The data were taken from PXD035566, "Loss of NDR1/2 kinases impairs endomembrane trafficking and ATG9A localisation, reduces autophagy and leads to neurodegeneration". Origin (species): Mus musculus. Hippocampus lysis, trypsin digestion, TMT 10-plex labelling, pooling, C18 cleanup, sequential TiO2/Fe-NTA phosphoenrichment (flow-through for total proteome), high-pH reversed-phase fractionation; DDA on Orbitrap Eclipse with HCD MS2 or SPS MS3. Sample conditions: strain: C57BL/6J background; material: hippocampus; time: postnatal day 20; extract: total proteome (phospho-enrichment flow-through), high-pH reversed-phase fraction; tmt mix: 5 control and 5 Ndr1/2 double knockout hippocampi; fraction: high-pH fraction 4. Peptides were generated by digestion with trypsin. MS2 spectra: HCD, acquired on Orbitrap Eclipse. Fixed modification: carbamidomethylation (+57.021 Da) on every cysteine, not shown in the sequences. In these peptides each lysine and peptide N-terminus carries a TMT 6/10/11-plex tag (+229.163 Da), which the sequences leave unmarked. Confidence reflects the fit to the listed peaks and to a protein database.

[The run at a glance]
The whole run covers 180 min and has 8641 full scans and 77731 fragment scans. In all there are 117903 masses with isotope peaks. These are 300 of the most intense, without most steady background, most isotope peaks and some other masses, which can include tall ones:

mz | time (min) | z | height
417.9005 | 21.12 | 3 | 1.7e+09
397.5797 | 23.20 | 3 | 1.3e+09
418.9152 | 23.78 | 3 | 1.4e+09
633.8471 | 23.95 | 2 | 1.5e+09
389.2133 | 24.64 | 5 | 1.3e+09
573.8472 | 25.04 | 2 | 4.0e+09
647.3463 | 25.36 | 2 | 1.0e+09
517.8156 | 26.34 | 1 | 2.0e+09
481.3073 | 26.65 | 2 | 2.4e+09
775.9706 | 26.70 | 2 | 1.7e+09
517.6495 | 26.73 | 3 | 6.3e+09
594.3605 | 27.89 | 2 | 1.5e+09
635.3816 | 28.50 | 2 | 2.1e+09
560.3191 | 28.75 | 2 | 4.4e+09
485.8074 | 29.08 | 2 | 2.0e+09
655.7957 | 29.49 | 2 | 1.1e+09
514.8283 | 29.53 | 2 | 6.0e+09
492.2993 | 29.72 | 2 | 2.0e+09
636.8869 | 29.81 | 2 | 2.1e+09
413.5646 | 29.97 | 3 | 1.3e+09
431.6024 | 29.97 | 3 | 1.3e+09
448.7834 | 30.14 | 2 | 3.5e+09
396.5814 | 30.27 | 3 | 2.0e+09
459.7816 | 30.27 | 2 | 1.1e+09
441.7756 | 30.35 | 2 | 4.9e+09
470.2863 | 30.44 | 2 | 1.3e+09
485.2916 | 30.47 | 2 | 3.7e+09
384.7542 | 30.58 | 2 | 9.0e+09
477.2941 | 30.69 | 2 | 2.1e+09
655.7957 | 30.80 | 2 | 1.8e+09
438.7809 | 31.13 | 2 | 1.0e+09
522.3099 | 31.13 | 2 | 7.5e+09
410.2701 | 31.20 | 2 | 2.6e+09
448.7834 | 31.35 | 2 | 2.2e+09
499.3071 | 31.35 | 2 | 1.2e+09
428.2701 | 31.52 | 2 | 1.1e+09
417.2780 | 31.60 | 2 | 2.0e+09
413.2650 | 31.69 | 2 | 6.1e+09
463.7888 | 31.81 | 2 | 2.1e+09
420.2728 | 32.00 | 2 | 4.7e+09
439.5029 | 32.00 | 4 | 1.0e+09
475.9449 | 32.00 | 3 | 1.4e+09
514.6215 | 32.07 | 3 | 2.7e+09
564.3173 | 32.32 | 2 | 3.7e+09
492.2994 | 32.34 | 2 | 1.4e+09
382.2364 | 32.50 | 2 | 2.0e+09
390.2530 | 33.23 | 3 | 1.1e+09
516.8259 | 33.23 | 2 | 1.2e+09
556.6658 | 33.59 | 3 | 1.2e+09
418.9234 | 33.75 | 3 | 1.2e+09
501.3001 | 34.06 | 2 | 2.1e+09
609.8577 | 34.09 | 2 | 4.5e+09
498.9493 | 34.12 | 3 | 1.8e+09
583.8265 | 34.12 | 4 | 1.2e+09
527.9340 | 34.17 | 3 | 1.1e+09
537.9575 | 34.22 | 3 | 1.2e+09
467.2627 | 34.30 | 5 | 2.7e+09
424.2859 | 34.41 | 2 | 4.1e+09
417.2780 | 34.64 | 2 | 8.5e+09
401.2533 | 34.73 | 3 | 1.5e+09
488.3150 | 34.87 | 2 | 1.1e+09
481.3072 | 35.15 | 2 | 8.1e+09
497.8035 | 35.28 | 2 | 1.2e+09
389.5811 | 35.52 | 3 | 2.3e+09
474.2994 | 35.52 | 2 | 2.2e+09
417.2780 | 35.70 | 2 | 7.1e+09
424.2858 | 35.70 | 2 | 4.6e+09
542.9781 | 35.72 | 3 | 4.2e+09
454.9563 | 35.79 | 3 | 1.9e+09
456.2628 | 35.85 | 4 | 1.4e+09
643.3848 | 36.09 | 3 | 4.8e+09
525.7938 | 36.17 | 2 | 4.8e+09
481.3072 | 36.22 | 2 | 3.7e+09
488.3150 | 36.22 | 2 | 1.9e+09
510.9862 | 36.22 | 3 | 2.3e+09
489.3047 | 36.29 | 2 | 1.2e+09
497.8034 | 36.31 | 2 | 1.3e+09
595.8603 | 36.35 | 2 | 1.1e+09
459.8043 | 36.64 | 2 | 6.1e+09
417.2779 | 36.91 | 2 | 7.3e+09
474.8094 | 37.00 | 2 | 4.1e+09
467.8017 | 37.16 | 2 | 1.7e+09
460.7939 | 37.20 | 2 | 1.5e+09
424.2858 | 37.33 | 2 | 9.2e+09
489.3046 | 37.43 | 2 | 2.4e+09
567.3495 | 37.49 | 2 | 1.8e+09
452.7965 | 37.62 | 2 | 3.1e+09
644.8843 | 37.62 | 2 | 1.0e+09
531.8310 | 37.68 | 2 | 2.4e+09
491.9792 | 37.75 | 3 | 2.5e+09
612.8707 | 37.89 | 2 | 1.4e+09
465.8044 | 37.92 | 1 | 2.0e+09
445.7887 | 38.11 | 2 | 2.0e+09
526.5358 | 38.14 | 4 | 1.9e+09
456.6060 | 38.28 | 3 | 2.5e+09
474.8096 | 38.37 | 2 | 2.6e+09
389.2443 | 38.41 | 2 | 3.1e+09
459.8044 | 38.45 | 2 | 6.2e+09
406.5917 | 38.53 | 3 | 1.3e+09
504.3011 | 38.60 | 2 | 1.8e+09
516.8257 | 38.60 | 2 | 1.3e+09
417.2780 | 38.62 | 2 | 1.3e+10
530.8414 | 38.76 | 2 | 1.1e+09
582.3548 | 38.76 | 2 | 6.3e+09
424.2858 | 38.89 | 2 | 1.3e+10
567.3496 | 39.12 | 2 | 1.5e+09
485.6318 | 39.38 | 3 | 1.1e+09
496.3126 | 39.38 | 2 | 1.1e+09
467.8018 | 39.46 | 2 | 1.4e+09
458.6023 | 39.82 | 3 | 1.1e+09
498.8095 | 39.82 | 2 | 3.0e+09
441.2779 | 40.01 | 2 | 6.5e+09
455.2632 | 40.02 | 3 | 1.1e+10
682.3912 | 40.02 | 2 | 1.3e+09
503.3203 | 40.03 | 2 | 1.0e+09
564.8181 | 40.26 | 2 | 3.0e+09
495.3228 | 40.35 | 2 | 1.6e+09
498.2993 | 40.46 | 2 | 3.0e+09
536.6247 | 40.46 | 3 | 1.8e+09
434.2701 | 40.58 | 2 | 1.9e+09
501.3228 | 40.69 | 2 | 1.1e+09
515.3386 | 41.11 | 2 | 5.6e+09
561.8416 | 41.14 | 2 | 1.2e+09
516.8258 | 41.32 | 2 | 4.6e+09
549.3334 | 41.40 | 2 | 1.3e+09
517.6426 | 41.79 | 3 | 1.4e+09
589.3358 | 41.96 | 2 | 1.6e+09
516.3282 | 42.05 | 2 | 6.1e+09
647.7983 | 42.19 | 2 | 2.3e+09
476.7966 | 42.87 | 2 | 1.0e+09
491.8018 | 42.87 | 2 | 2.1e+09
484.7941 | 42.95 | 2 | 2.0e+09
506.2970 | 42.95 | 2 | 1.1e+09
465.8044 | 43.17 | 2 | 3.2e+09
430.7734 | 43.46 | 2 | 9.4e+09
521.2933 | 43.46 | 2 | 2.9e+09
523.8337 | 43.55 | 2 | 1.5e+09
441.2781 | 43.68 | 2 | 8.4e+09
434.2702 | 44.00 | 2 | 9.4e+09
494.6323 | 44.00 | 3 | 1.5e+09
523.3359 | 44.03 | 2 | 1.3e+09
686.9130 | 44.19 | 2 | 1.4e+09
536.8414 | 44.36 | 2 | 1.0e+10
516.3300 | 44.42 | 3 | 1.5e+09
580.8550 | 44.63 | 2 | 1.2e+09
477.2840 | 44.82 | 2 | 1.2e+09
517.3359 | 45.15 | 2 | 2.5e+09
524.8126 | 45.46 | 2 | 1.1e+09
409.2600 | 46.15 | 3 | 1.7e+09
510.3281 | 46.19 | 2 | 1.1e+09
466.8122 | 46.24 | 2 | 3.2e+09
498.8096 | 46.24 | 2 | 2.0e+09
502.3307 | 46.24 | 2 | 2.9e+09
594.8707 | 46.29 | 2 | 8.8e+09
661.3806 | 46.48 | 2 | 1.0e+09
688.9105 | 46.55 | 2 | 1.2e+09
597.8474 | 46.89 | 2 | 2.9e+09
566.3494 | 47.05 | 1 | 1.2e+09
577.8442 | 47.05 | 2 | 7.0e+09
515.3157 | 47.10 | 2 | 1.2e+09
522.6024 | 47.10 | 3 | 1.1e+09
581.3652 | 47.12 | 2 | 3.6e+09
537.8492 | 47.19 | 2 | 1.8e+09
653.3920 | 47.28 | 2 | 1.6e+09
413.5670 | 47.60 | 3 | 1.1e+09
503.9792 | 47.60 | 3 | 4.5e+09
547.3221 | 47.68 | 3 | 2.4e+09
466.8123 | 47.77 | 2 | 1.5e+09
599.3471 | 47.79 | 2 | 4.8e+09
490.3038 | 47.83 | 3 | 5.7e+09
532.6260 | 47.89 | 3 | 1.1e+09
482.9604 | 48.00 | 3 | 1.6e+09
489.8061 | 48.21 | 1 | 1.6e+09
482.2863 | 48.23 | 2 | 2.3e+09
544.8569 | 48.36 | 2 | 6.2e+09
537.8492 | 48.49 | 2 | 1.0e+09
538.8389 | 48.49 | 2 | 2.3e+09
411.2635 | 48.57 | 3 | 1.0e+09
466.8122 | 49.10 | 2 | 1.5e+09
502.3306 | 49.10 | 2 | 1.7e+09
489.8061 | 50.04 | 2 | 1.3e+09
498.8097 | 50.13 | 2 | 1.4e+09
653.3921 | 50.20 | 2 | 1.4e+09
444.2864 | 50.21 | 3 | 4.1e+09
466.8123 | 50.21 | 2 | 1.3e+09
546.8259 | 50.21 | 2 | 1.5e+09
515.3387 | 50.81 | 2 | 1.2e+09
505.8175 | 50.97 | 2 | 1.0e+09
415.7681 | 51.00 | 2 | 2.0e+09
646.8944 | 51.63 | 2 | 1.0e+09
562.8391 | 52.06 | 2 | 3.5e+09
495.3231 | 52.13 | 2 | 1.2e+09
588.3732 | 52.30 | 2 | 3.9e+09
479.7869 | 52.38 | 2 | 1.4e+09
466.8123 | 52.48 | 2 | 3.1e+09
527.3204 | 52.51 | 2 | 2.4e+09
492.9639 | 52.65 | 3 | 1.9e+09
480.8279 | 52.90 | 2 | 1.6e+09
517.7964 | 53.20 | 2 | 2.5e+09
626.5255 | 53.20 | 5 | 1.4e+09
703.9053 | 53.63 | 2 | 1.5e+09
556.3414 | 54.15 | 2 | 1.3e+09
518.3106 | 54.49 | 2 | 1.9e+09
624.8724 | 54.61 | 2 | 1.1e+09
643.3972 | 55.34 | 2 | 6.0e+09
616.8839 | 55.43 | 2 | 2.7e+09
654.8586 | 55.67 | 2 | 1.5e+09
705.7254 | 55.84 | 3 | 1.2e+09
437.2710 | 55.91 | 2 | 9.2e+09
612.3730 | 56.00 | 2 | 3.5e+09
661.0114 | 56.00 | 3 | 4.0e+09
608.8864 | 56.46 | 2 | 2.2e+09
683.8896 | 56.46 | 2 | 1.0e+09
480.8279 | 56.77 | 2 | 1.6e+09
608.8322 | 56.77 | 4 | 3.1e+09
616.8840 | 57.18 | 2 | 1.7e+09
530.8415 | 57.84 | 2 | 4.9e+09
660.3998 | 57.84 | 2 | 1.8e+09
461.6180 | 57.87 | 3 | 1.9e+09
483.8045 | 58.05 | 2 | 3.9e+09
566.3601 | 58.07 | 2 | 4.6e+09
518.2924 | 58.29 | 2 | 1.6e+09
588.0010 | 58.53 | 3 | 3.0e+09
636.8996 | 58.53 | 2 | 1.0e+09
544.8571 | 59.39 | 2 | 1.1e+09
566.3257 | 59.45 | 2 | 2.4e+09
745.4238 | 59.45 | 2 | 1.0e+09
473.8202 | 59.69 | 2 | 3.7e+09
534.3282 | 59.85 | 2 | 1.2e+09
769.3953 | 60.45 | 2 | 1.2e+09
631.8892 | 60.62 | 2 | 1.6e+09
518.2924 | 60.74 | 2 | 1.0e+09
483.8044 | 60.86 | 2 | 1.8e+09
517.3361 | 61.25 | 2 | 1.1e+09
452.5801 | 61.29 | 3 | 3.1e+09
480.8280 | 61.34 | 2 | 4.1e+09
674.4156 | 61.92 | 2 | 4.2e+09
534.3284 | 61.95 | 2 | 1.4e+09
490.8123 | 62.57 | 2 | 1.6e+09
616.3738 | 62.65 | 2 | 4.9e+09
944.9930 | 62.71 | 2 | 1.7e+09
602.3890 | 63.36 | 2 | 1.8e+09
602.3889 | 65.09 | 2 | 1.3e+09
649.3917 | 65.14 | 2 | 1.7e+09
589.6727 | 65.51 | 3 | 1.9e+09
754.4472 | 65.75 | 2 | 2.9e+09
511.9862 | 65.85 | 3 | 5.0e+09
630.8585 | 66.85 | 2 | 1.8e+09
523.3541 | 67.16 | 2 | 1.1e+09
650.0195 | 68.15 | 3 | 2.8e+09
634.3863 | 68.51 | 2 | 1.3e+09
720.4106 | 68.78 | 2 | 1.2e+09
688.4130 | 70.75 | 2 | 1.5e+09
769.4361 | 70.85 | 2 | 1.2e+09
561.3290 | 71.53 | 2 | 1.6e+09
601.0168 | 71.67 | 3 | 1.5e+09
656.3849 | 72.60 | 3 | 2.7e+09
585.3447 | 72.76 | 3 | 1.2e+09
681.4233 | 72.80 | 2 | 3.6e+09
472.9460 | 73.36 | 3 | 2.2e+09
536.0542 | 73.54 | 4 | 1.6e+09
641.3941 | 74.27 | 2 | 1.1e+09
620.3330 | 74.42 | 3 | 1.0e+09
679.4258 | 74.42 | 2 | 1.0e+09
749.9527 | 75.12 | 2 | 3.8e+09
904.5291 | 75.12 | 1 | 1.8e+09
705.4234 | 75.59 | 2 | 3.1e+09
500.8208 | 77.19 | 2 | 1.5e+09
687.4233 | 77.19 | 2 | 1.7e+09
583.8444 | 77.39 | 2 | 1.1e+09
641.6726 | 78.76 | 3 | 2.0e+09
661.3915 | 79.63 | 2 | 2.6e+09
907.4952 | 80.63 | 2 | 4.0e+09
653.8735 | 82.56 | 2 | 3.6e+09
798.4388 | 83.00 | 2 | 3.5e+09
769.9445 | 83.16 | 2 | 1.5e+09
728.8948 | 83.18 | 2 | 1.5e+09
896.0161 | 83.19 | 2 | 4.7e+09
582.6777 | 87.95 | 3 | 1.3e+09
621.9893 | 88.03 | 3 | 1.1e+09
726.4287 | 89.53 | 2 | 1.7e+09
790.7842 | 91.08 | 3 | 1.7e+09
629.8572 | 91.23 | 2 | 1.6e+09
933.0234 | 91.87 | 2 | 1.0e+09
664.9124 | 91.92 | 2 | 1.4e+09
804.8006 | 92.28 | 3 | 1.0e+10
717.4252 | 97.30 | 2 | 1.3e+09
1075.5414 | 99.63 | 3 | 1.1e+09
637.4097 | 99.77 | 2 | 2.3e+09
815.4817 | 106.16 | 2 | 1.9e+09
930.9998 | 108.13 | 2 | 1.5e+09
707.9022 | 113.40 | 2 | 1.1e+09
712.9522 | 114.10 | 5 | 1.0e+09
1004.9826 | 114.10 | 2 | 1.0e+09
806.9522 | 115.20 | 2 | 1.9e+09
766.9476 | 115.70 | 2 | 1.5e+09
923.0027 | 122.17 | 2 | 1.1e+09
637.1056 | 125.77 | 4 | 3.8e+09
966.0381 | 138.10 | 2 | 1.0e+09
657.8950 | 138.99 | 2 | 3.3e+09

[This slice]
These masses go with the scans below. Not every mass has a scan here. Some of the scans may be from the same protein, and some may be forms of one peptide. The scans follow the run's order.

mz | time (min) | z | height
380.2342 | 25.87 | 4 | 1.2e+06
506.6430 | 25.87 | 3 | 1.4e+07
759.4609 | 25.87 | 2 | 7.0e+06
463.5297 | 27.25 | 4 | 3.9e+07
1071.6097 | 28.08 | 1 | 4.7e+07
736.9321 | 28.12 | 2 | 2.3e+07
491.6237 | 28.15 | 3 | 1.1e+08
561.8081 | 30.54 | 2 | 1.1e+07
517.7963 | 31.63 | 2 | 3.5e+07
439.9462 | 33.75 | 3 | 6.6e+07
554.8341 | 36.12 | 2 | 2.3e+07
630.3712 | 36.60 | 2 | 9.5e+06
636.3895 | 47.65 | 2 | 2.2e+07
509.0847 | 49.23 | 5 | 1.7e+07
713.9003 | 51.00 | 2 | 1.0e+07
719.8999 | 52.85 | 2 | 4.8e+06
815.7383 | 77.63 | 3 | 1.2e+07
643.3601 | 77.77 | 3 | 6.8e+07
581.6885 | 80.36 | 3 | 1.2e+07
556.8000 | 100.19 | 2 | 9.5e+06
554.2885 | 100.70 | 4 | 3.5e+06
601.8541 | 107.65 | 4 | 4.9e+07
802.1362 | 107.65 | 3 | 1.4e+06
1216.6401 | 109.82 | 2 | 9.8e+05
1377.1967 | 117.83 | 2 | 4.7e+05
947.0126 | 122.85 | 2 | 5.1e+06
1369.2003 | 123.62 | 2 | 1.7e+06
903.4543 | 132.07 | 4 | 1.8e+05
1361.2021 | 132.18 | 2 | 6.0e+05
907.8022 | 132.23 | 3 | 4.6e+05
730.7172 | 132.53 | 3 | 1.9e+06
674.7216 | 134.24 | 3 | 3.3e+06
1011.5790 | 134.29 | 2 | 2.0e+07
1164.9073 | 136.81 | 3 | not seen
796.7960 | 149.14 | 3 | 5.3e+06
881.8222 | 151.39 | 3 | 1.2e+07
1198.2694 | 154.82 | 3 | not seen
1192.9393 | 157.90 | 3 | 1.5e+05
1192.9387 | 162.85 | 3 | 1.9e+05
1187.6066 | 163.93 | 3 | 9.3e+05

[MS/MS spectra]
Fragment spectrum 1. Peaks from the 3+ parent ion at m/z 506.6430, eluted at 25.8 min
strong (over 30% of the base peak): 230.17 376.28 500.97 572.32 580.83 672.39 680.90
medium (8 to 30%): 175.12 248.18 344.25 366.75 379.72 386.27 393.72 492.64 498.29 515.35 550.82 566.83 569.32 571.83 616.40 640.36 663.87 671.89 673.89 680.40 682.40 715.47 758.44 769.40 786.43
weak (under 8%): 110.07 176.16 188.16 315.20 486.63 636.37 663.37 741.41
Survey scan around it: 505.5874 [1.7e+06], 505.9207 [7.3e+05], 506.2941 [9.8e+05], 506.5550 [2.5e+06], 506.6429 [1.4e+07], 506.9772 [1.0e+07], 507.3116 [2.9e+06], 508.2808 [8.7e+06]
Fragment annotation: 376.28 y1 +K, 366.75 y4(2+) +VTR, 566.83 y8(2+), 386.27 b1 +R, 786.43 b5, 393.72 b5(2+), 571.83 b8(2+) +VTR, 515.35 y2-17, 616.40 y3-17, 715.47 y4-17, 498.29 b2-17, 569.32 b3-17, 640.36 b4-17, 769.40 b5-17, 758.44 a5, 500.97 parent-17(3+), 230.17 cleaved tag
Plausible peptides:
- REAAEVTRK (confidence 90%)

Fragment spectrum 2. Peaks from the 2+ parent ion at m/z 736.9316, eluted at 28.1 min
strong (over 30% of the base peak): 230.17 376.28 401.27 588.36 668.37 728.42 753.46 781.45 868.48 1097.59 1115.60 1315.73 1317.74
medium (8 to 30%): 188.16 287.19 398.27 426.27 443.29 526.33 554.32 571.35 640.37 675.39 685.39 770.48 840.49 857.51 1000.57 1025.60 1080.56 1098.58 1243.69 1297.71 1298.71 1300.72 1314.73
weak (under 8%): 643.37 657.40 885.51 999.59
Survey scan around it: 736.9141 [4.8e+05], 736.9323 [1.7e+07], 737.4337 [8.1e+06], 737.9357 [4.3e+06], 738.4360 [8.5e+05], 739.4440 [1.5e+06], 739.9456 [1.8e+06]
Fragment annotation: 376.28 y1 +K, 588.36 y3 +PD, 675.39 y4 +S, 287.19 b1 +G, 443.29 b2 +R, 571.35 b3 +Q, 685.39 b4 +N, 885.51 b6 +IS, 1097.59 b8 +PD, 426.27 b2-17, 554.32 b3-17, 668.37 b4-17, 781.45 b5-17, 868.48 b6-17, 1080.56 b8-17, 657.40 a4, 857.51 a6, 728.42 parent-17(2+), 230.17 cleaved tag
Plausible peptides:
- GRQNISPDK (confidence 99%)

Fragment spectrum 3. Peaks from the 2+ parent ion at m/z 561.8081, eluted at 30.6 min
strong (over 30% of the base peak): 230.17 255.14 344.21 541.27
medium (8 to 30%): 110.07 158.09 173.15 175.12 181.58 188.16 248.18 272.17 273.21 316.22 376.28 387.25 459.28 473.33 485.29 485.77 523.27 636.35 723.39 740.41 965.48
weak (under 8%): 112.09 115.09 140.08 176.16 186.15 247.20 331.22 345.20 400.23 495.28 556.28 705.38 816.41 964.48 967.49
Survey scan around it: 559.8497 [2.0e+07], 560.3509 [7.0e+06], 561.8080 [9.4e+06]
Fragment annotation: 175.12 y1 +R, 400.23 y3 +PQ, 331.22 b1 +T, 636.35 b4 +GTF, 723.39 b5 +S, 158.09 y1-17, 705.38 b5-18, 112.09 imm R-17, 230.17 cleaved tag
Plausible peptides:
- TGTFSPQR (confidence 65%)

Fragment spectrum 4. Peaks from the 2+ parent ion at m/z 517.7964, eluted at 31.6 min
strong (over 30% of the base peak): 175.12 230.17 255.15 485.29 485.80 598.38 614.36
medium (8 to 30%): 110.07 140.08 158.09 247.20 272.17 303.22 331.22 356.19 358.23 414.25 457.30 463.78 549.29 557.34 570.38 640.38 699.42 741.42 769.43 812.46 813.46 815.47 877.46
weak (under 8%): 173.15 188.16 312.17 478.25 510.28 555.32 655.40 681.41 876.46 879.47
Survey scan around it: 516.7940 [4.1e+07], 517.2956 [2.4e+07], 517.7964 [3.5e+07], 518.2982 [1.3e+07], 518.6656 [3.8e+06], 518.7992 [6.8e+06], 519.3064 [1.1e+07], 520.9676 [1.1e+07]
Fragment annotation: 175.12 y1 +R, 272.17 y2 +P, 557.34 y5 +AIT, 331.22 b1 +T, 478.25 b2 +M[Oxidation], 549.29 b3 +A, 158.09 y1-17, 255.15 y2-17, 356.19 y3-17, 640.38 y6-64, 414.25 b2-64, 485.29 b3-64, 598.38 b4-64, 699.42 b5-64, 303.22 a1, 485.80 parent-64(2+), 230.17 cleaved tag
Plausible peptides:
- TM[Oxidation]AITPR (confidence 99%)

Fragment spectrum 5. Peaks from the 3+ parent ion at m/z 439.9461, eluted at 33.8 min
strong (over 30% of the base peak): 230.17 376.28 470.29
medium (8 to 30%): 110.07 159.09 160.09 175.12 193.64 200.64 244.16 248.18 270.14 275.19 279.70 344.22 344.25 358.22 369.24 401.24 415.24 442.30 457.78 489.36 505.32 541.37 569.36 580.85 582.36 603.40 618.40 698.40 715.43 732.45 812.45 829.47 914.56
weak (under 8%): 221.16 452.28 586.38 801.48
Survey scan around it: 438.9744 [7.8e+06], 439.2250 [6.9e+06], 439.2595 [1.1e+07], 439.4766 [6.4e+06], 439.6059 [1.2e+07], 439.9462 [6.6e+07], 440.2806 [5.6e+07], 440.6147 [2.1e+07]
Fragment annotation: 376.28 y1 +K, 489.36 y2 +I, 603.40 y3 +N, 732.45 y4 +E, 193.64 b1(2+) +R, 244.16 b2(2+) +T, 715.43 b4 +VE, 358.22 b4(2+), 829.47 b5 +N, 415.24 b5(2+), 470.29 b2-17, 569.36 b3-17, 698.40 b4-17, 812.45 b5-17, 801.48 a5, 230.17 cleaved tag
Plausible peptides:
- RTVENIK (confidence 99%)

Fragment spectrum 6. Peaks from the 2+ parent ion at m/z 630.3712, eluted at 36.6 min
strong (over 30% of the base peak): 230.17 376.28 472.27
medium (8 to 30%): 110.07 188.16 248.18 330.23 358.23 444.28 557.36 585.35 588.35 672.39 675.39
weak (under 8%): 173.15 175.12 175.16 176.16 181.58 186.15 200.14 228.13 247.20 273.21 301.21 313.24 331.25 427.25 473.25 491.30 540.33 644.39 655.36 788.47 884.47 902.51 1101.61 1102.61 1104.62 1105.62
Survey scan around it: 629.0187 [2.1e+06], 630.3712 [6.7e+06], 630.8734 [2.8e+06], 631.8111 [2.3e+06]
Against scan 2, this peptide measures about 213.12 Da lighter. Recurring here: that scan's y1, y3 and y4. Shifted by that mass: scan 2's b3 to 358.23 (b1 here), b4 to 472.27 (b2 here), b6 to 672.39 (b4 here), b8 to 884.47 (b6 here).
Fragment annotation: 376.28 y1 +K, 491.30 y2 +D, 588.35 y3 +P, 675.39 y4 +S, 788.47 y5 +I, 902.51 y6 +N, 358.23 b1 +Q, 472.27 b2 +N, 585.35 b3 +I, 672.39 b4 +S, 884.47 b6 +PD, 655.36 b4-17, 330.23 a1, 444.28 a2, 557.36 a3, 644.39 a4, 200.14 int NI-28, 228.13 int NI, 230.17 cleaved tag
Plausible peptides:
- QNISPDK (confidence 99%)

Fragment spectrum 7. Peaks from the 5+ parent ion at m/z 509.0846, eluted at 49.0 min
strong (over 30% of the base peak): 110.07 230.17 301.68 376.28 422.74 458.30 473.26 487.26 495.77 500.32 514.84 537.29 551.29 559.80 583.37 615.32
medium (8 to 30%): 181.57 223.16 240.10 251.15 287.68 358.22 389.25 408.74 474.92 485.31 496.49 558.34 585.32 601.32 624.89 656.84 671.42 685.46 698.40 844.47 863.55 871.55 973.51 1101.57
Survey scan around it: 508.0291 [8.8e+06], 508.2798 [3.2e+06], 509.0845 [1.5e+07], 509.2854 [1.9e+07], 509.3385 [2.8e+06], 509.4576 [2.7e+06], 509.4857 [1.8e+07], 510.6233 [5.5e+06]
Fragment annotation: 376.28 y1 +K, 458.30 y6(2+), 514.84 y7(2+) +L, 583.37 y8(2+) +H, 389.25 y8(3+), 301.68 b3(2+) +RSE, 358.22 b4(2+) +L, 844.47 b5 +E, 422.74 b5(2+), 973.51 b6 +E, 487.26 b6(2+), 1101.57 b7 +Q, 551.29 b7(2+), 615.32 b8(2+) +Q, 685.46 y4-17, 585.32 b3-17, 698.40 b4-17, 223.16 int HL-28, 251.15 int HL, 110.07 imm H, 230.17 cleaved tag
Plausible peptides:
- RSELEEQQM[Oxidation]HLNVGLRK (confidence 99%)

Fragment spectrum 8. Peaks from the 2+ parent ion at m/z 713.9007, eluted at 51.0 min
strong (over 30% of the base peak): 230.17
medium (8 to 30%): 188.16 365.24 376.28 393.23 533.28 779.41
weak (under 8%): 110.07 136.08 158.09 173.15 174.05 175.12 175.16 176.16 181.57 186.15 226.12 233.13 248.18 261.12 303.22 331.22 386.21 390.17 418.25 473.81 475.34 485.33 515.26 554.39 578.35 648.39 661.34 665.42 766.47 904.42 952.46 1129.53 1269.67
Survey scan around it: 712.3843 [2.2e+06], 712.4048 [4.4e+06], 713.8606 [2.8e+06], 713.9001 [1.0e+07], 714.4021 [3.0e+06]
Fragment annotation: 376.28 y1 +K, 475.34 y2 +V, 665.42 y3 +W[Trp->Kynurenin], 766.47 y4 +T, 331.22 b1 +T, 418.25 b2 +S, 533.28 b3 +D, 661.34 b4 +Q, 952.46 b6 +TW[Trp->Kynurenin], 648.39 y3-17, 303.22 a1, 230.17 cleaved tag
Plausible peptides:
- TSDQTW[Trp->Kynurenin]VK (confidence 90%)

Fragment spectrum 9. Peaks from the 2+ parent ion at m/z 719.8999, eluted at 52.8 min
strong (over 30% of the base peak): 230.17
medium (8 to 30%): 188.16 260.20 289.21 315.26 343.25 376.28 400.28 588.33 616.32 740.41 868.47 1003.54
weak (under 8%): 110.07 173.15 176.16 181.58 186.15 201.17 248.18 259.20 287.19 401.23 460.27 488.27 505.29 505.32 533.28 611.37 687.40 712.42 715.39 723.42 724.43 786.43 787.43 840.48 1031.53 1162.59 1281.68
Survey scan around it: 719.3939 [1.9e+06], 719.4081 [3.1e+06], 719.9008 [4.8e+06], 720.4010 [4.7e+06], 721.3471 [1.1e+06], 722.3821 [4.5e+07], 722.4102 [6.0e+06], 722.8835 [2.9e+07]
Fragment annotation: 376.28 y1 +K, 533.28 b3 +TSD, 1003.54 y6-18, 230.17 cleaved tag
Plausible peptides:
- TSDQTW[Oxidation]VK (confidence 30%)
- FQFHSGEK via the M+1 peak (confidence 15%)

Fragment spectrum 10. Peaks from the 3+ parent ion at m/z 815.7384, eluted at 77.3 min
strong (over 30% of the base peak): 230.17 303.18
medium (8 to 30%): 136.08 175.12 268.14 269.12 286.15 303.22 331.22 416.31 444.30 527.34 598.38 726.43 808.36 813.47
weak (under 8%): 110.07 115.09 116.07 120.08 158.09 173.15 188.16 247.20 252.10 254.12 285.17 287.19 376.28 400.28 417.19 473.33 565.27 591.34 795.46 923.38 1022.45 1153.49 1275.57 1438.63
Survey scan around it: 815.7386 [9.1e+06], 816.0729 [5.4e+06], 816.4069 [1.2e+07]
Fragment annotation: 175.12 y1 +R, 303.18 y2 +Q, 565.27 y4 +FD, 808.36 y6 +NE, 923.38 y7 +D, 1022.45 y8 +V, 331.22 b1 +T, 444.30 b2 +L, 591.34 b3 +M[Oxidation], 158.09 y1-17, 285.17 y2-18, 286.15 y2-17, 1275.57 y11-17, 1438.63 y12-17, 527.34 b3-64, 598.38 b4-64, 726.43 b5-64, 813.47 b6-64, 303.22 a1, 416.31 a2, 120.08 imm F, 136.08 imm Y, 230.17 cleaved tag
Plausible peptides:
- TLM[Oxidation]AQSIYGGRVDNEFDQR (confidence 99%)

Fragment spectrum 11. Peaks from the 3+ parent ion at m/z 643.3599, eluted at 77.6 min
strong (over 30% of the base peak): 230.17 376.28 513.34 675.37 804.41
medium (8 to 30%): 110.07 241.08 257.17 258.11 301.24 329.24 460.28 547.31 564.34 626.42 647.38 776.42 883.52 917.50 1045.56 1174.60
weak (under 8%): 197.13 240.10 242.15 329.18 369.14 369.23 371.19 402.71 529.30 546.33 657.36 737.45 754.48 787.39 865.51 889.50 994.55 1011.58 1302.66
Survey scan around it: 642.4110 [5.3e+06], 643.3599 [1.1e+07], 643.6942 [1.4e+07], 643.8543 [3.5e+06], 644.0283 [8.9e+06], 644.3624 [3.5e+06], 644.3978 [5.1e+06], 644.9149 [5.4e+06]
Fragment annotation: 376.28 y1 +K, 513.34 y2 +H, 257.17 y2(2+), 626.42 y3 +L, 754.48 y4 +Q, 883.52 y5 +E, 1011.58 y6 +Q, 329.24 b1 +V, 460.28 b2 +M, 547.31 b3 +S, 675.37 b4 +Q, 804.41 b5 +E, 917.50 b6 +I, 1045.56 b7 +Q, 1174.60 b8 +E, 1302.66 b9 +Q, 737.45 y4-17, 369.23 y4-17(2+), 865.51 y5-18, 994.55 y6-17, 529.30 b3-18, 657.36 b4-18, 787.39 b5-17, 301.24 a1, 647.38 a4, 776.42 a5, 889.50 a6, 240.10 int QE-18, 242.15 int IQ, 258.11 int QE, 371.19 int QEI, 110.07 imm H, 230.17 cleaved tag
Plausible peptides:
- VMSQEIQEQLHK (confidence 99%)

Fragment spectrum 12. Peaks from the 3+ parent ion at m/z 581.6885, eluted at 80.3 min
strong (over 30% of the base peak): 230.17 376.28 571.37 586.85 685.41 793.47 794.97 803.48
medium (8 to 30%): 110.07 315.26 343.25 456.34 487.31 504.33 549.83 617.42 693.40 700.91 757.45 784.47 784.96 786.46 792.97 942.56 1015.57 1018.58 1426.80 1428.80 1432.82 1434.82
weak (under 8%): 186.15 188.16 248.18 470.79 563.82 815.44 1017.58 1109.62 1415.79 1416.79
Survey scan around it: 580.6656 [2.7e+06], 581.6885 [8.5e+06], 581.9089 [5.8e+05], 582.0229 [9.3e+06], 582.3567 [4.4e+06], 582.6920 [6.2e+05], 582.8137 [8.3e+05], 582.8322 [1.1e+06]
Fragment annotation: 376.28 y1 +K, 504.33 y2 +Q, 617.42 y3 +L, 803.48 y5 +GE, 586.85 y8(2+) +NVR, 700.91 y10(2+) +ID, 343.25 b1 +I, 456.34 b2 +I, 571.37 b3 +D, 685.41 b4 +N, 784.47 b5 +V, 470.79 b6(2+) +R, 563.82 b8(2+) +GE, 487.31 y2-17, 786.46 y5-17, 942.56 y6-17, 1109.62 b8-17, 315.26 a1, 230.17 cleaved tag
Plausible peptides:
- IIDNVRGELQK (confidence 99%)

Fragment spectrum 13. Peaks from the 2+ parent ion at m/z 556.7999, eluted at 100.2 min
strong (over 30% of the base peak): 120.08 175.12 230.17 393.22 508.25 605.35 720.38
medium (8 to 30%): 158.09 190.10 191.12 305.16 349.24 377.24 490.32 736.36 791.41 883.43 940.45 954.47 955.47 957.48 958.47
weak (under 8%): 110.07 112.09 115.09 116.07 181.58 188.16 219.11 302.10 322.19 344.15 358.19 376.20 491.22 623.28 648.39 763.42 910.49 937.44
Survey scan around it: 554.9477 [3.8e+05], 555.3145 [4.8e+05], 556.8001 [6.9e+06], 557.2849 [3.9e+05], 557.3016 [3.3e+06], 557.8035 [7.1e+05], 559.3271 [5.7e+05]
Fragment annotation: 175.12 y1 +R, 322.19 y2 +F, 393.22 y3 +A, 508.25 y4 +D, 623.28 y5 +D, 736.36 y6 +L, 377.24 b1 +F, 490.32 b2 +L, 605.35 b3 +D, 720.38 b4 +D, 791.41 b5 +A, 158.09 y1-17, 305.16 y2-17, 376.20 y3-17, 491.22 y4-17, 349.24 a1, 763.42 a5, 191.12 int AF-28, 219.11 int AF, 302.10 int DDA, 344.15 int LDD, 112.09 imm R-17, 120.08 imm F, 230.17 cleaved tag
Plausible peptides:
- FLDDAFR (confidence 99%)

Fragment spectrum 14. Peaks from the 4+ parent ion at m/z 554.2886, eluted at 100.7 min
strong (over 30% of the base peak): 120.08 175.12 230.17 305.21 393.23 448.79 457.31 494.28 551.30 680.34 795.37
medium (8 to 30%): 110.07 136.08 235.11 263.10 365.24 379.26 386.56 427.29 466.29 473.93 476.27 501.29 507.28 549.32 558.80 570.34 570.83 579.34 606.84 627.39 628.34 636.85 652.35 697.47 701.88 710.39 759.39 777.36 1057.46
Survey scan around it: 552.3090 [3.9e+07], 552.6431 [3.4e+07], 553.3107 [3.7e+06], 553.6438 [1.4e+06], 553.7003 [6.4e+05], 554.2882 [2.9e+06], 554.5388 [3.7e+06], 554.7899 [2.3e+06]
Fragment annotation: 175.12 y1 +R, 457.31 y7(2+), 305.21 y7(3+), 579.34 y9(2+) +ED, 386.56 y9(3+), 636.85 y10(2+) +D, 710.39 y11(2+) +F, 473.93 y11(3+), 393.23 b1 +Y, 494.28 b2 +T, 551.30 b3 +G, 680.34 b4 +E, 795.37 b5 +D, 1057.46 b7 +FD, 627.39 y5-17, 448.79 y7-17(2+), 570.34 y9-18(2+), 570.83 y9-17(2+), 628.34 y10-17(2+), 701.88 y11-17(2+), 759.39 y12-17(2+), 476.27 b2-18, 777.36 b5-18, 365.24 a1, 466.29 a2, 652.35 a4, 235.11 int DF-28, 263.10 int DF, 120.08 imm F, 136.08 imm Y, 230.17 cleaved tag
Plausible peptides:
- YTGEDFDEDLRTVLRR (confidence 99%)

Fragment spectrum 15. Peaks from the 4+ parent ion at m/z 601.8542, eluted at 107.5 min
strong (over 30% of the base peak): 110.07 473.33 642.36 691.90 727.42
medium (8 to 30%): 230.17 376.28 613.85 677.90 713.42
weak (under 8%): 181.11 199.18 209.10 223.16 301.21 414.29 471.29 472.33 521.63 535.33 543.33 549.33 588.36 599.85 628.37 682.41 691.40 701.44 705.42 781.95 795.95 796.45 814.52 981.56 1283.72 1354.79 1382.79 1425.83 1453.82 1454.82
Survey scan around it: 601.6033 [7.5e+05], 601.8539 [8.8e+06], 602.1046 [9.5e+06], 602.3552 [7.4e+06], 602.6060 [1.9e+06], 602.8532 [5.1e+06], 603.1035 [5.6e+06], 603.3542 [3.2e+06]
Fragment annotation: 376.28 y1 +K, 473.33 y2 +P, 588.36 y3 +D, 701.44 y4 +I, 814.52 y5 +I, 301.21 b1 +A, 414.29 b2 +L, 543.33 b3 +E, 471.29 b6(2+) +RLE, 549.33 b8(2+) +GV, 613.85 b9(2+) +E, 1283.72 b10 +G, 642.36 b10(2+), 1382.79 b11 +V, 691.90 b11(2+), 1453.82 b12 +A, 727.42 b12(2+), 795.95 b13(2+) +H, 682.41 b4-17, 981.56 b7-17, 1354.79 a11, 1425.83 a12, 181.11 int AH-28, 209.10 int AH, 110.07 imm H, 230.17 cleaved tag, 796.45 b13(2+)+i, 1454.82 b12+i
Plausible peptides:
- ALERLEGVEGVAHIIDPK (confidence 99%)

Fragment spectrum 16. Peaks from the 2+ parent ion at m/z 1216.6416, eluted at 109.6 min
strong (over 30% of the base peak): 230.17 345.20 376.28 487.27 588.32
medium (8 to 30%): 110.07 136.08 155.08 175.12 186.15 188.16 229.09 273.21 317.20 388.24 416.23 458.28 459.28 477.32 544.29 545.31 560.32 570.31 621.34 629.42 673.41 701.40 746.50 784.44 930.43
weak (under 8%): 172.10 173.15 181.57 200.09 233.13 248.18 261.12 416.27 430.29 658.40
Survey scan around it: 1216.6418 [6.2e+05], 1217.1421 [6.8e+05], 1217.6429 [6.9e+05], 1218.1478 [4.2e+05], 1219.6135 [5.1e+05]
Fragment annotation: 376.28 y1 +K, 477.32 y2 +T, 746.50 y5 +GLV, 345.20 b1 +D, 416.23 b2 +A, 487.27 b3 +A, 588.32 b4 +T, 701.40 b5 +I, 570.31 b4-18, 784.44 b6-64, 317.20 a1, 388.24 a2, 459.28 a3, 560.32 a4, 673.41 a5, 233.13 int PY-28, 261.12 int PY, 136.08 imm Y, 230.17 cleaved tag
Plausible peptides:
- DAATIM[Oxidation]QPYFTSN[Deamidated]GLVTK (confidence 70%)

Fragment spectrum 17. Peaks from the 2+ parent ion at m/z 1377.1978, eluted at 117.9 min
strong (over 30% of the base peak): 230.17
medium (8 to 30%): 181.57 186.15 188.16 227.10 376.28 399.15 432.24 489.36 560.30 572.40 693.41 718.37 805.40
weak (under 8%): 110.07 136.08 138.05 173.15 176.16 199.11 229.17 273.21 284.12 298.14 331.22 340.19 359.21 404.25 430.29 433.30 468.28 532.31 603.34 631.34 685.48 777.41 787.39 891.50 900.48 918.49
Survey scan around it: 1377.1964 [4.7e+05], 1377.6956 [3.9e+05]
Fragment annotation: 376.28 y1 +K, 489.36 y2 +L, 432.24 b1 +W[Oxidation], 560.30 b2 +Q, 631.34 b3 +A, 718.37 b4 +S, 805.40 b5 +S, 918.49 b6 +L, 572.40 y3-64, 685.48 y4-64, 787.39 b5-18, 900.48 b6-18, 404.25 a1, 532.31 a2, 603.34 a3, 777.41 a5, 284.12 int PAD, 399.15 int PADD, 230.17 cleaved tag
Plausible peptides:
- W[Oxidation]QASSLPADDLCTENAIM[Oxidation]LK (confidence 40%)

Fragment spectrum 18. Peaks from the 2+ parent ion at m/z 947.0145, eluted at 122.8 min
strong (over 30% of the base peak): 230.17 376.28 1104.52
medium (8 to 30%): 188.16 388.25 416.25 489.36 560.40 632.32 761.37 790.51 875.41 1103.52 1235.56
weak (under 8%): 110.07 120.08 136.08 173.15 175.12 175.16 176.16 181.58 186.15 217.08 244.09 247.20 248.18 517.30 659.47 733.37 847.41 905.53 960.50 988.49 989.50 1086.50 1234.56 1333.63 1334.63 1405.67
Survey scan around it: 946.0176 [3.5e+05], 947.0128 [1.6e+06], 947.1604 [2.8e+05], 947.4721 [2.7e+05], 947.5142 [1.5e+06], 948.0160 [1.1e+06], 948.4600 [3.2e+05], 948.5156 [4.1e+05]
Fragment annotation: 376.28 y1 +K, 489.36 y2 +L, 560.40 y3 +A, 659.47 y4 +V, 790.51 y5 +M, 905.53 y6 +D, 416.25 b1 +W, 517.30 b2 +T, 632.32 b3 +D, 761.37 b4 +E, 875.41 b5 +N, 988.49 b6 +I, 1103.52 b7 +D, 1234.56 b8 +M, 1333.63 b9 +V, 1086.50 b7-17, 388.25 a1, 733.37 a4, 847.41 a5, 960.50 a6, 217.08 int TD, 244.09 int EN, 230.17 cleaved tag, 989.50 b6+i
Plausible peptides:
- WTDENIDMVALK (confidence 99%)

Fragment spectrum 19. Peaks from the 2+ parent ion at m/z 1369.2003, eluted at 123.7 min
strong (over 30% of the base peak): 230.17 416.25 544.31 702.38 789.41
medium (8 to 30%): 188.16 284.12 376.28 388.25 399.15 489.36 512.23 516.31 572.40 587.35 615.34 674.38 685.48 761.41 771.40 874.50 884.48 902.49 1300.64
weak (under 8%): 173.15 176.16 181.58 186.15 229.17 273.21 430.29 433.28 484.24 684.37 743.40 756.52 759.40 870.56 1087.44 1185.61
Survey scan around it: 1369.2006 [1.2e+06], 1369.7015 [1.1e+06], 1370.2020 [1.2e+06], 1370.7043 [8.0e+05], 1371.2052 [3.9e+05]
Fragment annotation: 376.28 y1 +K, 489.36 y2 +L, 416.25 b1 +W, 544.31 b2 +Q, 615.34 b3 +A, 702.38 b4 +S, 789.41 b5 +S, 902.49 b6 +L, 1185.61 b9 +PAD, 1300.64 b10 +D, 572.40 y3-64, 685.48 y4-64, 756.52 y5-64, 870.56 y6-64, 684.37 b4-18, 771.40 b5-18, 884.48 b6-18, 388.25 a1, 516.31 a2, 587.35 a3, 674.38 a4, 761.41 a5, 874.50 a6, 284.12 int PAD, 399.15 int PADD, 512.23 int PADDL, 230.17 cleaved tag
Plausible peptides:
- WQASSLPADDLCTENAIM[Oxidation]LK (confidence 99%)

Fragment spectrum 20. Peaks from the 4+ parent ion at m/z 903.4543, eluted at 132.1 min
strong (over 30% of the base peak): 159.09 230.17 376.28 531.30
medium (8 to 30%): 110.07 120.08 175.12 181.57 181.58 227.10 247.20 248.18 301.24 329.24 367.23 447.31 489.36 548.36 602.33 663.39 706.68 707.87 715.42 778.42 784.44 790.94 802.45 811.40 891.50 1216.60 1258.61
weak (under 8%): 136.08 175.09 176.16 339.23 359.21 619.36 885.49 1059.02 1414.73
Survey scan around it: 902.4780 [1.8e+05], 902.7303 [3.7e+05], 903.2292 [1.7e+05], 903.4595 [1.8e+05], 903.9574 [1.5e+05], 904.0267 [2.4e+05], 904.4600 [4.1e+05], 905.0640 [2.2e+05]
Fragment annotation: 376.28 y1 +K, 447.31 y2 +A, 548.36 y3 +T, 663.39 y4 +D, 778.42 y5 +D, 891.50 y6 +L, 1414.73 b8, 707.87 b8(2+), 1059.02 b14(2+), 1216.60 b17(2+) +TVD, 811.40 b17(3+), 1258.61 b18-17(2+), 120.08 imm F, 136.08 imm Y, 159.09 imm W, 230.17 cleaved tag
Plausible peptides:
- KYEFGESDLRSACDTVDTWLDDTAK via the M+1 peak (confidence 90%)

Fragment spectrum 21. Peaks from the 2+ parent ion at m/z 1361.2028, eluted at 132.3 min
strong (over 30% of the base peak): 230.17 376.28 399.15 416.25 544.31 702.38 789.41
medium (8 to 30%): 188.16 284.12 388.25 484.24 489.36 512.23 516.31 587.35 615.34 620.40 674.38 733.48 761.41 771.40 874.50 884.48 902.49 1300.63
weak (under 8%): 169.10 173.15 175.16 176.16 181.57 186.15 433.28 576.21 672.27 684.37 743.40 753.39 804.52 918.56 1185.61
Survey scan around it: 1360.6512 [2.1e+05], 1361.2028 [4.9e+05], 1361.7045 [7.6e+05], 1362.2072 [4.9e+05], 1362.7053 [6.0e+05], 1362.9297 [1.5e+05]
Against scan 19, the neutral mass is about 15.99 Da lighter. Shared peaks include that scan's b3, b4, b5, b6, b9, b10, y1 and y2.
Fragment annotation: 376.28 y1 +K, 489.36 y2 +L, 620.40 y3 +M, 733.48 y4 +I, 804.52 y5 +A, 918.56 y6 +N, 416.25 b1 +W, 544.31 b2 +Q, 615.34 b3 +A, 702.38 b4 +S, 789.41 b5 +S, 902.49 b6 +L, 1185.61 b9 +PAD, 1300.63 b10 +D, 684.37 b4-18, 771.40 b5-18, 884.48 b6-18, 388.25 a1, 516.31 a2, 587.35 a3, 674.38 a4, 761.41 a5, 874.50 a6, 169.10 int PA, 284.12 int PAD, 399.15 int PADD, 512.23 int PADDL, 672.27 int PADDLC, 230.17 cleaved tag
Plausible peptides:
- WQASSLPADDLCTENAIMLK (confidence 99%)

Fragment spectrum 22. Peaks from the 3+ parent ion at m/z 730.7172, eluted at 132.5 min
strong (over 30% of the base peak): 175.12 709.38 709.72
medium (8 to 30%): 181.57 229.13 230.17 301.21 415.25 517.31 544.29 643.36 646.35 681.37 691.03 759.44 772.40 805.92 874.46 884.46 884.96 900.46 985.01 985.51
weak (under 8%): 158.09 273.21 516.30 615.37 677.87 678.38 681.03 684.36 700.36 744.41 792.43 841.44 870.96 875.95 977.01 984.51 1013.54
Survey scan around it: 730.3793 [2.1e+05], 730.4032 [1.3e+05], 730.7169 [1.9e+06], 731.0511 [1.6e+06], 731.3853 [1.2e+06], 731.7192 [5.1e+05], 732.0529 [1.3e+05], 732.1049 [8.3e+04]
Fragment annotation: 175.12 y1 +R, 517.31 y5, 646.35 y6 +E, 759.44 y7 +L, 874.46 y8 +D, 301.21 b1 +A, 415.25 b2 +N, 544.29 b3 +E, 643.36 b4 +V, 772.40 b5 +E, 900.46 b6 +Q, 158.09 y1-17, 229.13 y2-17, 1013.54 y9-17, 273.21 a1, 516.30 a3, 615.37 a4, 744.41 a5, 709.38 parent-64(3+), 230.17 cleaved tag
Plausible peptides:
- ANEVEQM[Oxidation]IRDLEASIAR (confidence 99%)

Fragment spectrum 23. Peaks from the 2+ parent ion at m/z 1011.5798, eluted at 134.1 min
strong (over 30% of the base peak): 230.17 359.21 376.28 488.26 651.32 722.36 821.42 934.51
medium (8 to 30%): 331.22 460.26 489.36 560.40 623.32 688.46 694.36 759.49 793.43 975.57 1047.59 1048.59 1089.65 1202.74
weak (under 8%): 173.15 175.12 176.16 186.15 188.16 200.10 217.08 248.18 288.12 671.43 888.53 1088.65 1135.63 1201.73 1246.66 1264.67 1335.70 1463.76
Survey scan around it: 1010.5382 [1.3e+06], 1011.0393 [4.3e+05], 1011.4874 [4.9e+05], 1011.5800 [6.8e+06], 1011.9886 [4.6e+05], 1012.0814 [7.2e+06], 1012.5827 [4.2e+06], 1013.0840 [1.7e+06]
Fragment annotation: 376.28 y1 +K, 489.36 y2 +I, 560.40 y3 +A, 688.46 y4 +Q, 759.49 y5 +A, 888.53 y6 +E, 975.57 y7 +S, 1088.65 y8 +I, 1201.73 y9 +L, 359.21 b1 +E, 488.26 b2 +E, 651.32 b3 +Y, 722.36 b4 +A, 821.42 b5 +V, 934.51 b6 +L, 1047.59 b7 +I, 671.43 y4-17, 331.22 a1, 460.26 a2, 623.32 a3, 694.36 a4, 793.43 a5, 200.10 int AQ, 217.08 int SE, 288.12 int SEA, 230.17 cleaved tag, 1048.59 b7+i, 1202.74 y9+i
Plausible peptides:
- EEYAVLISEAQAIK (confidence 99%)

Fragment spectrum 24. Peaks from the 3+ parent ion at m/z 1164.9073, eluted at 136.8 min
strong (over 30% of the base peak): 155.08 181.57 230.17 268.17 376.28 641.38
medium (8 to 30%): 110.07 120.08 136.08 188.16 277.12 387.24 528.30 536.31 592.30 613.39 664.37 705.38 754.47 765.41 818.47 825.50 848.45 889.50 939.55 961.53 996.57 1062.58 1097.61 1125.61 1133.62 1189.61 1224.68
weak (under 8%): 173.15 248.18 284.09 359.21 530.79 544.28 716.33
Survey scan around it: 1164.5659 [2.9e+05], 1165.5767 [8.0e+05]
Fragment annotation: 376.28 y1 +K, 536.31 y2 +C, 664.37 y3 +Q, 765.41 y4 +T, 592.30 b3 +M[Oxidation]NT, 705.38 b4 +L, 818.47 b5 +L, 889.50 b6 +A, 1189.61 b9 +NGE, 848.45 y5-64, 961.53 y6-64, 1062.58 y7-64, 1133.62 y8-64, 528.30 b3-64, 641.38 b4-64, 754.47 b5-64, 825.50 b6-64, 939.55 b7-64, 996.57 b8-64, 1125.61 b9-64, 1224.68 b10-64, 268.17 int PGL, 544.28 int PGLFE, 120.08 imm F, 136.08 imm Y, 230.17 cleaved tag
Plausible peptides:
- M[Oxidation]NTLLANGEVPGLFEGDEYATLM[Oxidation]TQCK (confidence 90%)

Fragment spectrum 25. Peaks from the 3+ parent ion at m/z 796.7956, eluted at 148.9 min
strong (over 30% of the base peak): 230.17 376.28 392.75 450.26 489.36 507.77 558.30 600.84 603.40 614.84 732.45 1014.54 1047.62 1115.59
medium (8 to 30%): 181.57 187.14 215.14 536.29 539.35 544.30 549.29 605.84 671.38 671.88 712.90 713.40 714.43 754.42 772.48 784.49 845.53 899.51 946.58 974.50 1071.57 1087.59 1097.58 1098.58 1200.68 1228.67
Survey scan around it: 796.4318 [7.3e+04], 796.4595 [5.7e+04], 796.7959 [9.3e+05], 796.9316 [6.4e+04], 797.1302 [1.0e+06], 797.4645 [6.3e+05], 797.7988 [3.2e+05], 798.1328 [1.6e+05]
Fragment annotation: 376.28 y1 +K, 489.36 y2 +L, 603.40 y3 +N, 732.45 y4 +E, 845.53 y5 +L, 946.58 y6 +T, 1047.62 y7 +T, 784.49 b5, 392.75 b5(2+), 899.51 b6 +D, 450.26 b6(2+), 1014.54 b7 +D, 507.77 b7(2+), 1115.59 b8 +T, 558.30 b8(2+), 1228.67 b9 +I, 614.84 b9(2+), 671.38 b10(2+) +I, 714.43 y4-18, 539.35 b3-17, 1097.58 b8-18, 549.29 b8-18(2+), 605.84 b9-18(2+), 712.90 b11-18(2+), 1087.59 a8, 1200.68 a9, 187.14 int TI-28, 215.14 int TI, 230.17 cleaved tag, 671.88 b10(2+)+i, 713.40 b11-18(2+)+i, 1098.58 b8-18+i
Plausible peptides:
- GRILDDDTIITTLENLK (confidence 99%)

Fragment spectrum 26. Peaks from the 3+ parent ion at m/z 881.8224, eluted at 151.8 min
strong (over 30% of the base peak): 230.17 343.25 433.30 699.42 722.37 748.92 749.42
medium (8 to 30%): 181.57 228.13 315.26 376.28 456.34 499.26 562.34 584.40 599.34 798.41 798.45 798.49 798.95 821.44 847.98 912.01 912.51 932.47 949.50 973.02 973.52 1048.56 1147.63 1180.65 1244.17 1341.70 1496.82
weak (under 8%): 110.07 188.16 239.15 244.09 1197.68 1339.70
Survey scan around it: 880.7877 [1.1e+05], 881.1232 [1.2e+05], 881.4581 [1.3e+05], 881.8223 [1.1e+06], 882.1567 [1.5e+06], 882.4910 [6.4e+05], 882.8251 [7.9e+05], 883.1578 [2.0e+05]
Fragment annotation: 376.28 y1 +K, 433.30 y2 +G, 562.34 y3 +E, 722.37 y4 +C, 821.44 y5 +V, 949.50 y6 +Q, 1048.56 y7 +V, 1147.63 y8 +V, 973.02 y15(2+), 343.25 b1 +L, 456.34 b2 +L, 584.40 b3 +Q, 699.42 b4 +D, 798.49 b5 +V, 1197.68 b8 +RQD, 599.34 b8(2+), 1496.82 b11 +LAD, 748.92 b11(2+), 798.45 b12(2+) +V, 847.98 b13(2+) +V, 912.01 b14(2+) +Q, 932.47 y6-17, 1180.65 b8-17, 315.26 a1, 228.13 int VQ, 244.09 int QD, 499.26 int QDVR, 230.17 cleaved tag, 749.42 b11(2+)+i, 798.95 b12(2+)+i, 912.51 b14(2+)+i, 973.52 y15(2+)+i
Plausible peptides:
- LLQDVRQDLADVVQVCEGK (confidence 99%)

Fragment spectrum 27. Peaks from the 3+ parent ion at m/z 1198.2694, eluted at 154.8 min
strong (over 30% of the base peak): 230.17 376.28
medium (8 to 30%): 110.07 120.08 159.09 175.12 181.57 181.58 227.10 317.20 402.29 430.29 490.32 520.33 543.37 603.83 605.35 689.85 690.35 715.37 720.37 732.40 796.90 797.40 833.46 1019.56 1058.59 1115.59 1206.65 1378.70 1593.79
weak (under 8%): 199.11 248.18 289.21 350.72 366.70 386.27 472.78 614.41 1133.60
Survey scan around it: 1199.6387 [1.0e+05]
Fragment annotation: 376.28 y1 +K, 490.32 y2 +N, 605.35 y3 +D, 720.37 y4 +D, 833.46 y5 +L, 1019.56 y7 +SV, 1133.60 y8 +N, 386.27 b1 +R, 732.40 b3 +QW[Dioxidation], 366.70 b3(2+), 472.78 b5(2+) +IV, 1206.65 b7 +FD, 603.83 b7(2+), 1378.70 b9 +GD, 689.85 b9(2+), 796.90 b11(2+) +VD, 1115.59 y8-18, 715.37 b3-17, 199.11 int PE-28, 227.10 int PE, 120.08 imm F, 159.09 imm W, 230.17 cleaved tag, 690.35 b9(2+)+i, 797.40 b11(2+)+i
Plausible peptides:
- RQW[Dioxidation]IVFDGDVDPEWVENLNSVLDDNK (confidence 85%)

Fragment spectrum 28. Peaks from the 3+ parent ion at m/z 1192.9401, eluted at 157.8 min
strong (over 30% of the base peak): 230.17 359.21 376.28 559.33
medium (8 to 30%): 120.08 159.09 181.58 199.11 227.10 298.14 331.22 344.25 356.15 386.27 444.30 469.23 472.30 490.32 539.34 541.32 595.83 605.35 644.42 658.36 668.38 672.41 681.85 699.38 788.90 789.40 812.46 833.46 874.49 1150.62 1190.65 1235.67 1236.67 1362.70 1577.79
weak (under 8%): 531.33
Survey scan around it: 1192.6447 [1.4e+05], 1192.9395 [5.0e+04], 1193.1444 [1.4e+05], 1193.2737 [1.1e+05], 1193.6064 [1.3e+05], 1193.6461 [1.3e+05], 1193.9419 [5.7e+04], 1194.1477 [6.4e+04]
Fragment annotation: 376.28 y1 +K, 490.32 y2 +N, 605.35 y3 +D, 833.46 y5 +LD, 386.27 b1 +R, 1190.65 b7, 595.83 b7(2+), 1362.70 b9 +GD, 681.85 b9(2+), 788.90 b11(2+) +VD, 699.38 b3-17, 812.46 b4-17, 120.08 imm F, 159.09 imm W, 230.17 cleaved tag, 789.40 b11(2+)+i
Plausible peptides:
- RQW[Oxidation]IVFDGDVDPEWVENLNSVLDDNK (confidence 40%)

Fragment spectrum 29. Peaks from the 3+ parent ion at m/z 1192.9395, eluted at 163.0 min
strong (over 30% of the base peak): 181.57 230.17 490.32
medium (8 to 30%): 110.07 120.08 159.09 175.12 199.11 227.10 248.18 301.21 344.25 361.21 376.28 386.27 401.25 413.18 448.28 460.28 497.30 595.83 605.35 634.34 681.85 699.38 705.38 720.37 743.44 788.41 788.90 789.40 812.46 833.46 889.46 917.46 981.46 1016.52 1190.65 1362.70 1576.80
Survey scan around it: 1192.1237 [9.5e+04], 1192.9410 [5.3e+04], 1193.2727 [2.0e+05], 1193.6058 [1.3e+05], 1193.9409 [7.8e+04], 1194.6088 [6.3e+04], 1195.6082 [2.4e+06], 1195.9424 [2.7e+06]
Fragment annotation: 376.28 y1 +K, 490.32 y2 +N, 605.35 y3 +D, 720.37 y4 +D, 833.46 y5 +L, 386.27 b1 +R, 1190.65 b7, 595.83 b7(2+), 1362.70 b9 +GD, 681.85 b9(2+), 1576.80 b11 +VD, 788.90 b11(2+), 497.30 b2-17, 699.38 b3-17, 812.46 b4-17, 199.11 int PE-28, 227.10 int PE, 413.18 int PEW, 120.08 imm F, 159.09 imm W, 230.17 cleaved tag, 789.40 b11(2+)+i
Plausible peptides:
- RQW[Oxidation]IVFDGDVDPEWVENLNSVLDDNK (confidence 40%)

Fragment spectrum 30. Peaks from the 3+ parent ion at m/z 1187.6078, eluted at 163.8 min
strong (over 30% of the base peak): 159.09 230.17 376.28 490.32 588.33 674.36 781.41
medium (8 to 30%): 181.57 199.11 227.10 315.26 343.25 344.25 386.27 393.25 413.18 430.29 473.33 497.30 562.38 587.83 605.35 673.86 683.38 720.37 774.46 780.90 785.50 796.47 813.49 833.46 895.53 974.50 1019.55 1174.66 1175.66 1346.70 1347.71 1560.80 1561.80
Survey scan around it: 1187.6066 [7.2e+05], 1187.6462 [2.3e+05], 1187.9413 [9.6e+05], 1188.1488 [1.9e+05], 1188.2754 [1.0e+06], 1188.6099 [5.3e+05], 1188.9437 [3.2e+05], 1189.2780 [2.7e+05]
Compared with scan 27, the neutral mass is about 31.98 Da lighter. Recurring here: that scan's b1, y1, y2, y3, y4, y5 and y7. Moved by the same mass, divided by the ion's charge: that scan's b7 to 1174.66, b7(2+) to 587.83, b9 to 1346.70, b9(2+) to 673.86, b11(2+) to 780.90.
Fragment annotation: 376.28 y1 +K, 490.32 y2 +N, 605.35 y3 +D, 720.37 y4 +D, 833.46 y5 +L, 1019.55 y7 +SV, 386.27 b1 +R, 813.49 b4 +QWI, 1174.66 b7 +VFD, 587.83 b7(2+), 1346.70 b9 +GD, 673.86 b9(2+), 1560.80 b11 +VD, 780.90 b11(2+), 497.30 b2-17, 683.38 b3-17, 796.47 b4-17, 895.53 b5-17, 785.50 a4, 199.11 int PE-28, 227.10 int PE, 413.18 int PEW, 159.09 imm W, 230.17 cleaved tag, 588.33 b7(2+)+i, 674.36 b9(2+)+i, 781.41 b11(2+)+i, 1175.66 b7+i, 1347.71 b9+i, 1561.80 b11+i
Plausible peptides:
- RQWIVFDGDVDPEWVENLNSVLDDNK (confidence 90%)

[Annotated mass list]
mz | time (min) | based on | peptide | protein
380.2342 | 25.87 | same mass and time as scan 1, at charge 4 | REAAEVTRK | Dync1h1
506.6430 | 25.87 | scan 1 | REAAEVTRK | Dync1h1
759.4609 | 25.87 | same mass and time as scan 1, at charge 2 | REAAEVTRK | Dync1h1
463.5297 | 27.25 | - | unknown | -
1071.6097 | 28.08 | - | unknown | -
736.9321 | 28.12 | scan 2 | GRQNISPDK | Dync1h1
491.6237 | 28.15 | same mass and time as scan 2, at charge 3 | GRQNISPDK | Dync1h1
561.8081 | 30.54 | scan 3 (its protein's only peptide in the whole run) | TGTFSPQR (uncertain) | Gas2l1, if the peptide is right (rests on one peptide)
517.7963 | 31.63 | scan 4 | TM[Oxidation]AITPR | Dync1h1
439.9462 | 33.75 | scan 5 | RTVENIK | Dync1h1
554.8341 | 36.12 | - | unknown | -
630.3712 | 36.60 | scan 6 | QNISPDK | Dync1h1
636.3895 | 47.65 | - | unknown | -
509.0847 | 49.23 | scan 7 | RSELEEQQM[Oxidation]HLNVGLRK | Dync1h1
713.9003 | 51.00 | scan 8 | TSDQTW[Trp->Kynurenin]VK | Dync1h1
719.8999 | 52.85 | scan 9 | TSDQTW[Oxidation]VK (only a guess) | Dync1h1, if the peptide is right
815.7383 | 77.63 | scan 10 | TLM[Oxidation]AQSIYGGRVDNEFDQR | Dync1h1
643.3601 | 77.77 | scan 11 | VMSQEIQEQLHK | Dync1h1
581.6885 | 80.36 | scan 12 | IIDNVRGELQK | Dync1h1
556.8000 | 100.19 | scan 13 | FLDDAFR | Dync1h1 (or a close relative)
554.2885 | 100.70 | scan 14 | YTGEDFDEDLRTVLRR | Dync1h1
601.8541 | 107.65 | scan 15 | ALERLEGVEGVAHIIDPK | Dync1h1
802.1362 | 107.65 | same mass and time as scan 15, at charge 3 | ALERLEGVEGVAHIIDPK | Dync1h1
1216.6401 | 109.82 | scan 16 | DAATIM[Oxidation]QPYFTSN[Deamidated]GLVTK (uncertain) | Dync1h1, if the peptide is right
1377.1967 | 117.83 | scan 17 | W[Oxidation]QASSLPADDLCTENAIM[Oxidation]LK (only a guess) | Dync1h1, if the peptide is right
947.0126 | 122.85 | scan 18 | WTDENIDMVALK | Dync1h1
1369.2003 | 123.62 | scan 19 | WQASSLPADDLCTENAIM[Oxidation]LK | Dync1h1
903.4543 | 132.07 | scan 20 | KYEFGESDLRSACDTVDTWLDDTAK via the M+1 peak | Dync1h1
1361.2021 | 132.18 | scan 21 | WQASSLPADDLCTENAIMLK | Dync1h1
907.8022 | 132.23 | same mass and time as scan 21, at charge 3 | WQASSLPADDLCTENAIMLK | Dync1h1
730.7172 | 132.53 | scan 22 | ANEVEQM[Oxidation]IRDLEASIAR | Dync1h1
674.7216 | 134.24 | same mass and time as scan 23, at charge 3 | EEYAVLISEAQAIK | Dync1h1
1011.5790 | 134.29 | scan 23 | EEYAVLISEAQAIK | Dync1h1
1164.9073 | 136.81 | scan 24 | M[Oxidation]NTLLANGEVPGLFEGDEYATLM[Oxidation]TQCK | Dync1h1
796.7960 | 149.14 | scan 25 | GRILDDDTIITTLENLK | Dync1h1
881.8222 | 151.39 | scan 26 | LLQDVRQDLADVVQVCEGK | Dync1h1
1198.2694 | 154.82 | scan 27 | RQW[Dioxidation]IVFDGDVDPEWVENLNSVLDDNK | Dync1h1
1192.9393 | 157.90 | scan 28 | RQW[Oxidation]IVFDGDVDPEWVENLNSVLDDNK (only a guess) | Dync1h1, if the peptide is right
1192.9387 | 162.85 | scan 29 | RQW[Oxidation]IVFDGDVDPEWVENLNSVLDDNK (only a guess) | Dync1h1, if the peptide is right
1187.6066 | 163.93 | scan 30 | RQWIVFDGDVDPEWVENLNSVLDDNK | Dync1h1

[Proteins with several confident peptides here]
- Scans 1, 2, 4, 5, 6, 7, 8, 10, 11, 12, 13, 14, 15, 18, 19, 20, 21, 22, 23, 24, 25, 26, 27 and 30: 22 peptides of Cytoplasmic dynein 1 heavy chain 1 (Dync1h1, Q9JHU4). These scans cover residues 2238-2255, 2285-2321, 2693-2700, 2843-2854, 2965-2980, 3006-3032, 3166-3172, 3189-3205, 3253-3264, 3428-3444, 3447-3460, 3560-3579, 3612-3618, 3756-3781, 4202-4235, 4243-4261, 4398-4404 and 4421-4439 of its 4644 residues. 1 of the peptides could also come from a close relative. Scans 9, 16, 17, 28 and 29 may belong here too.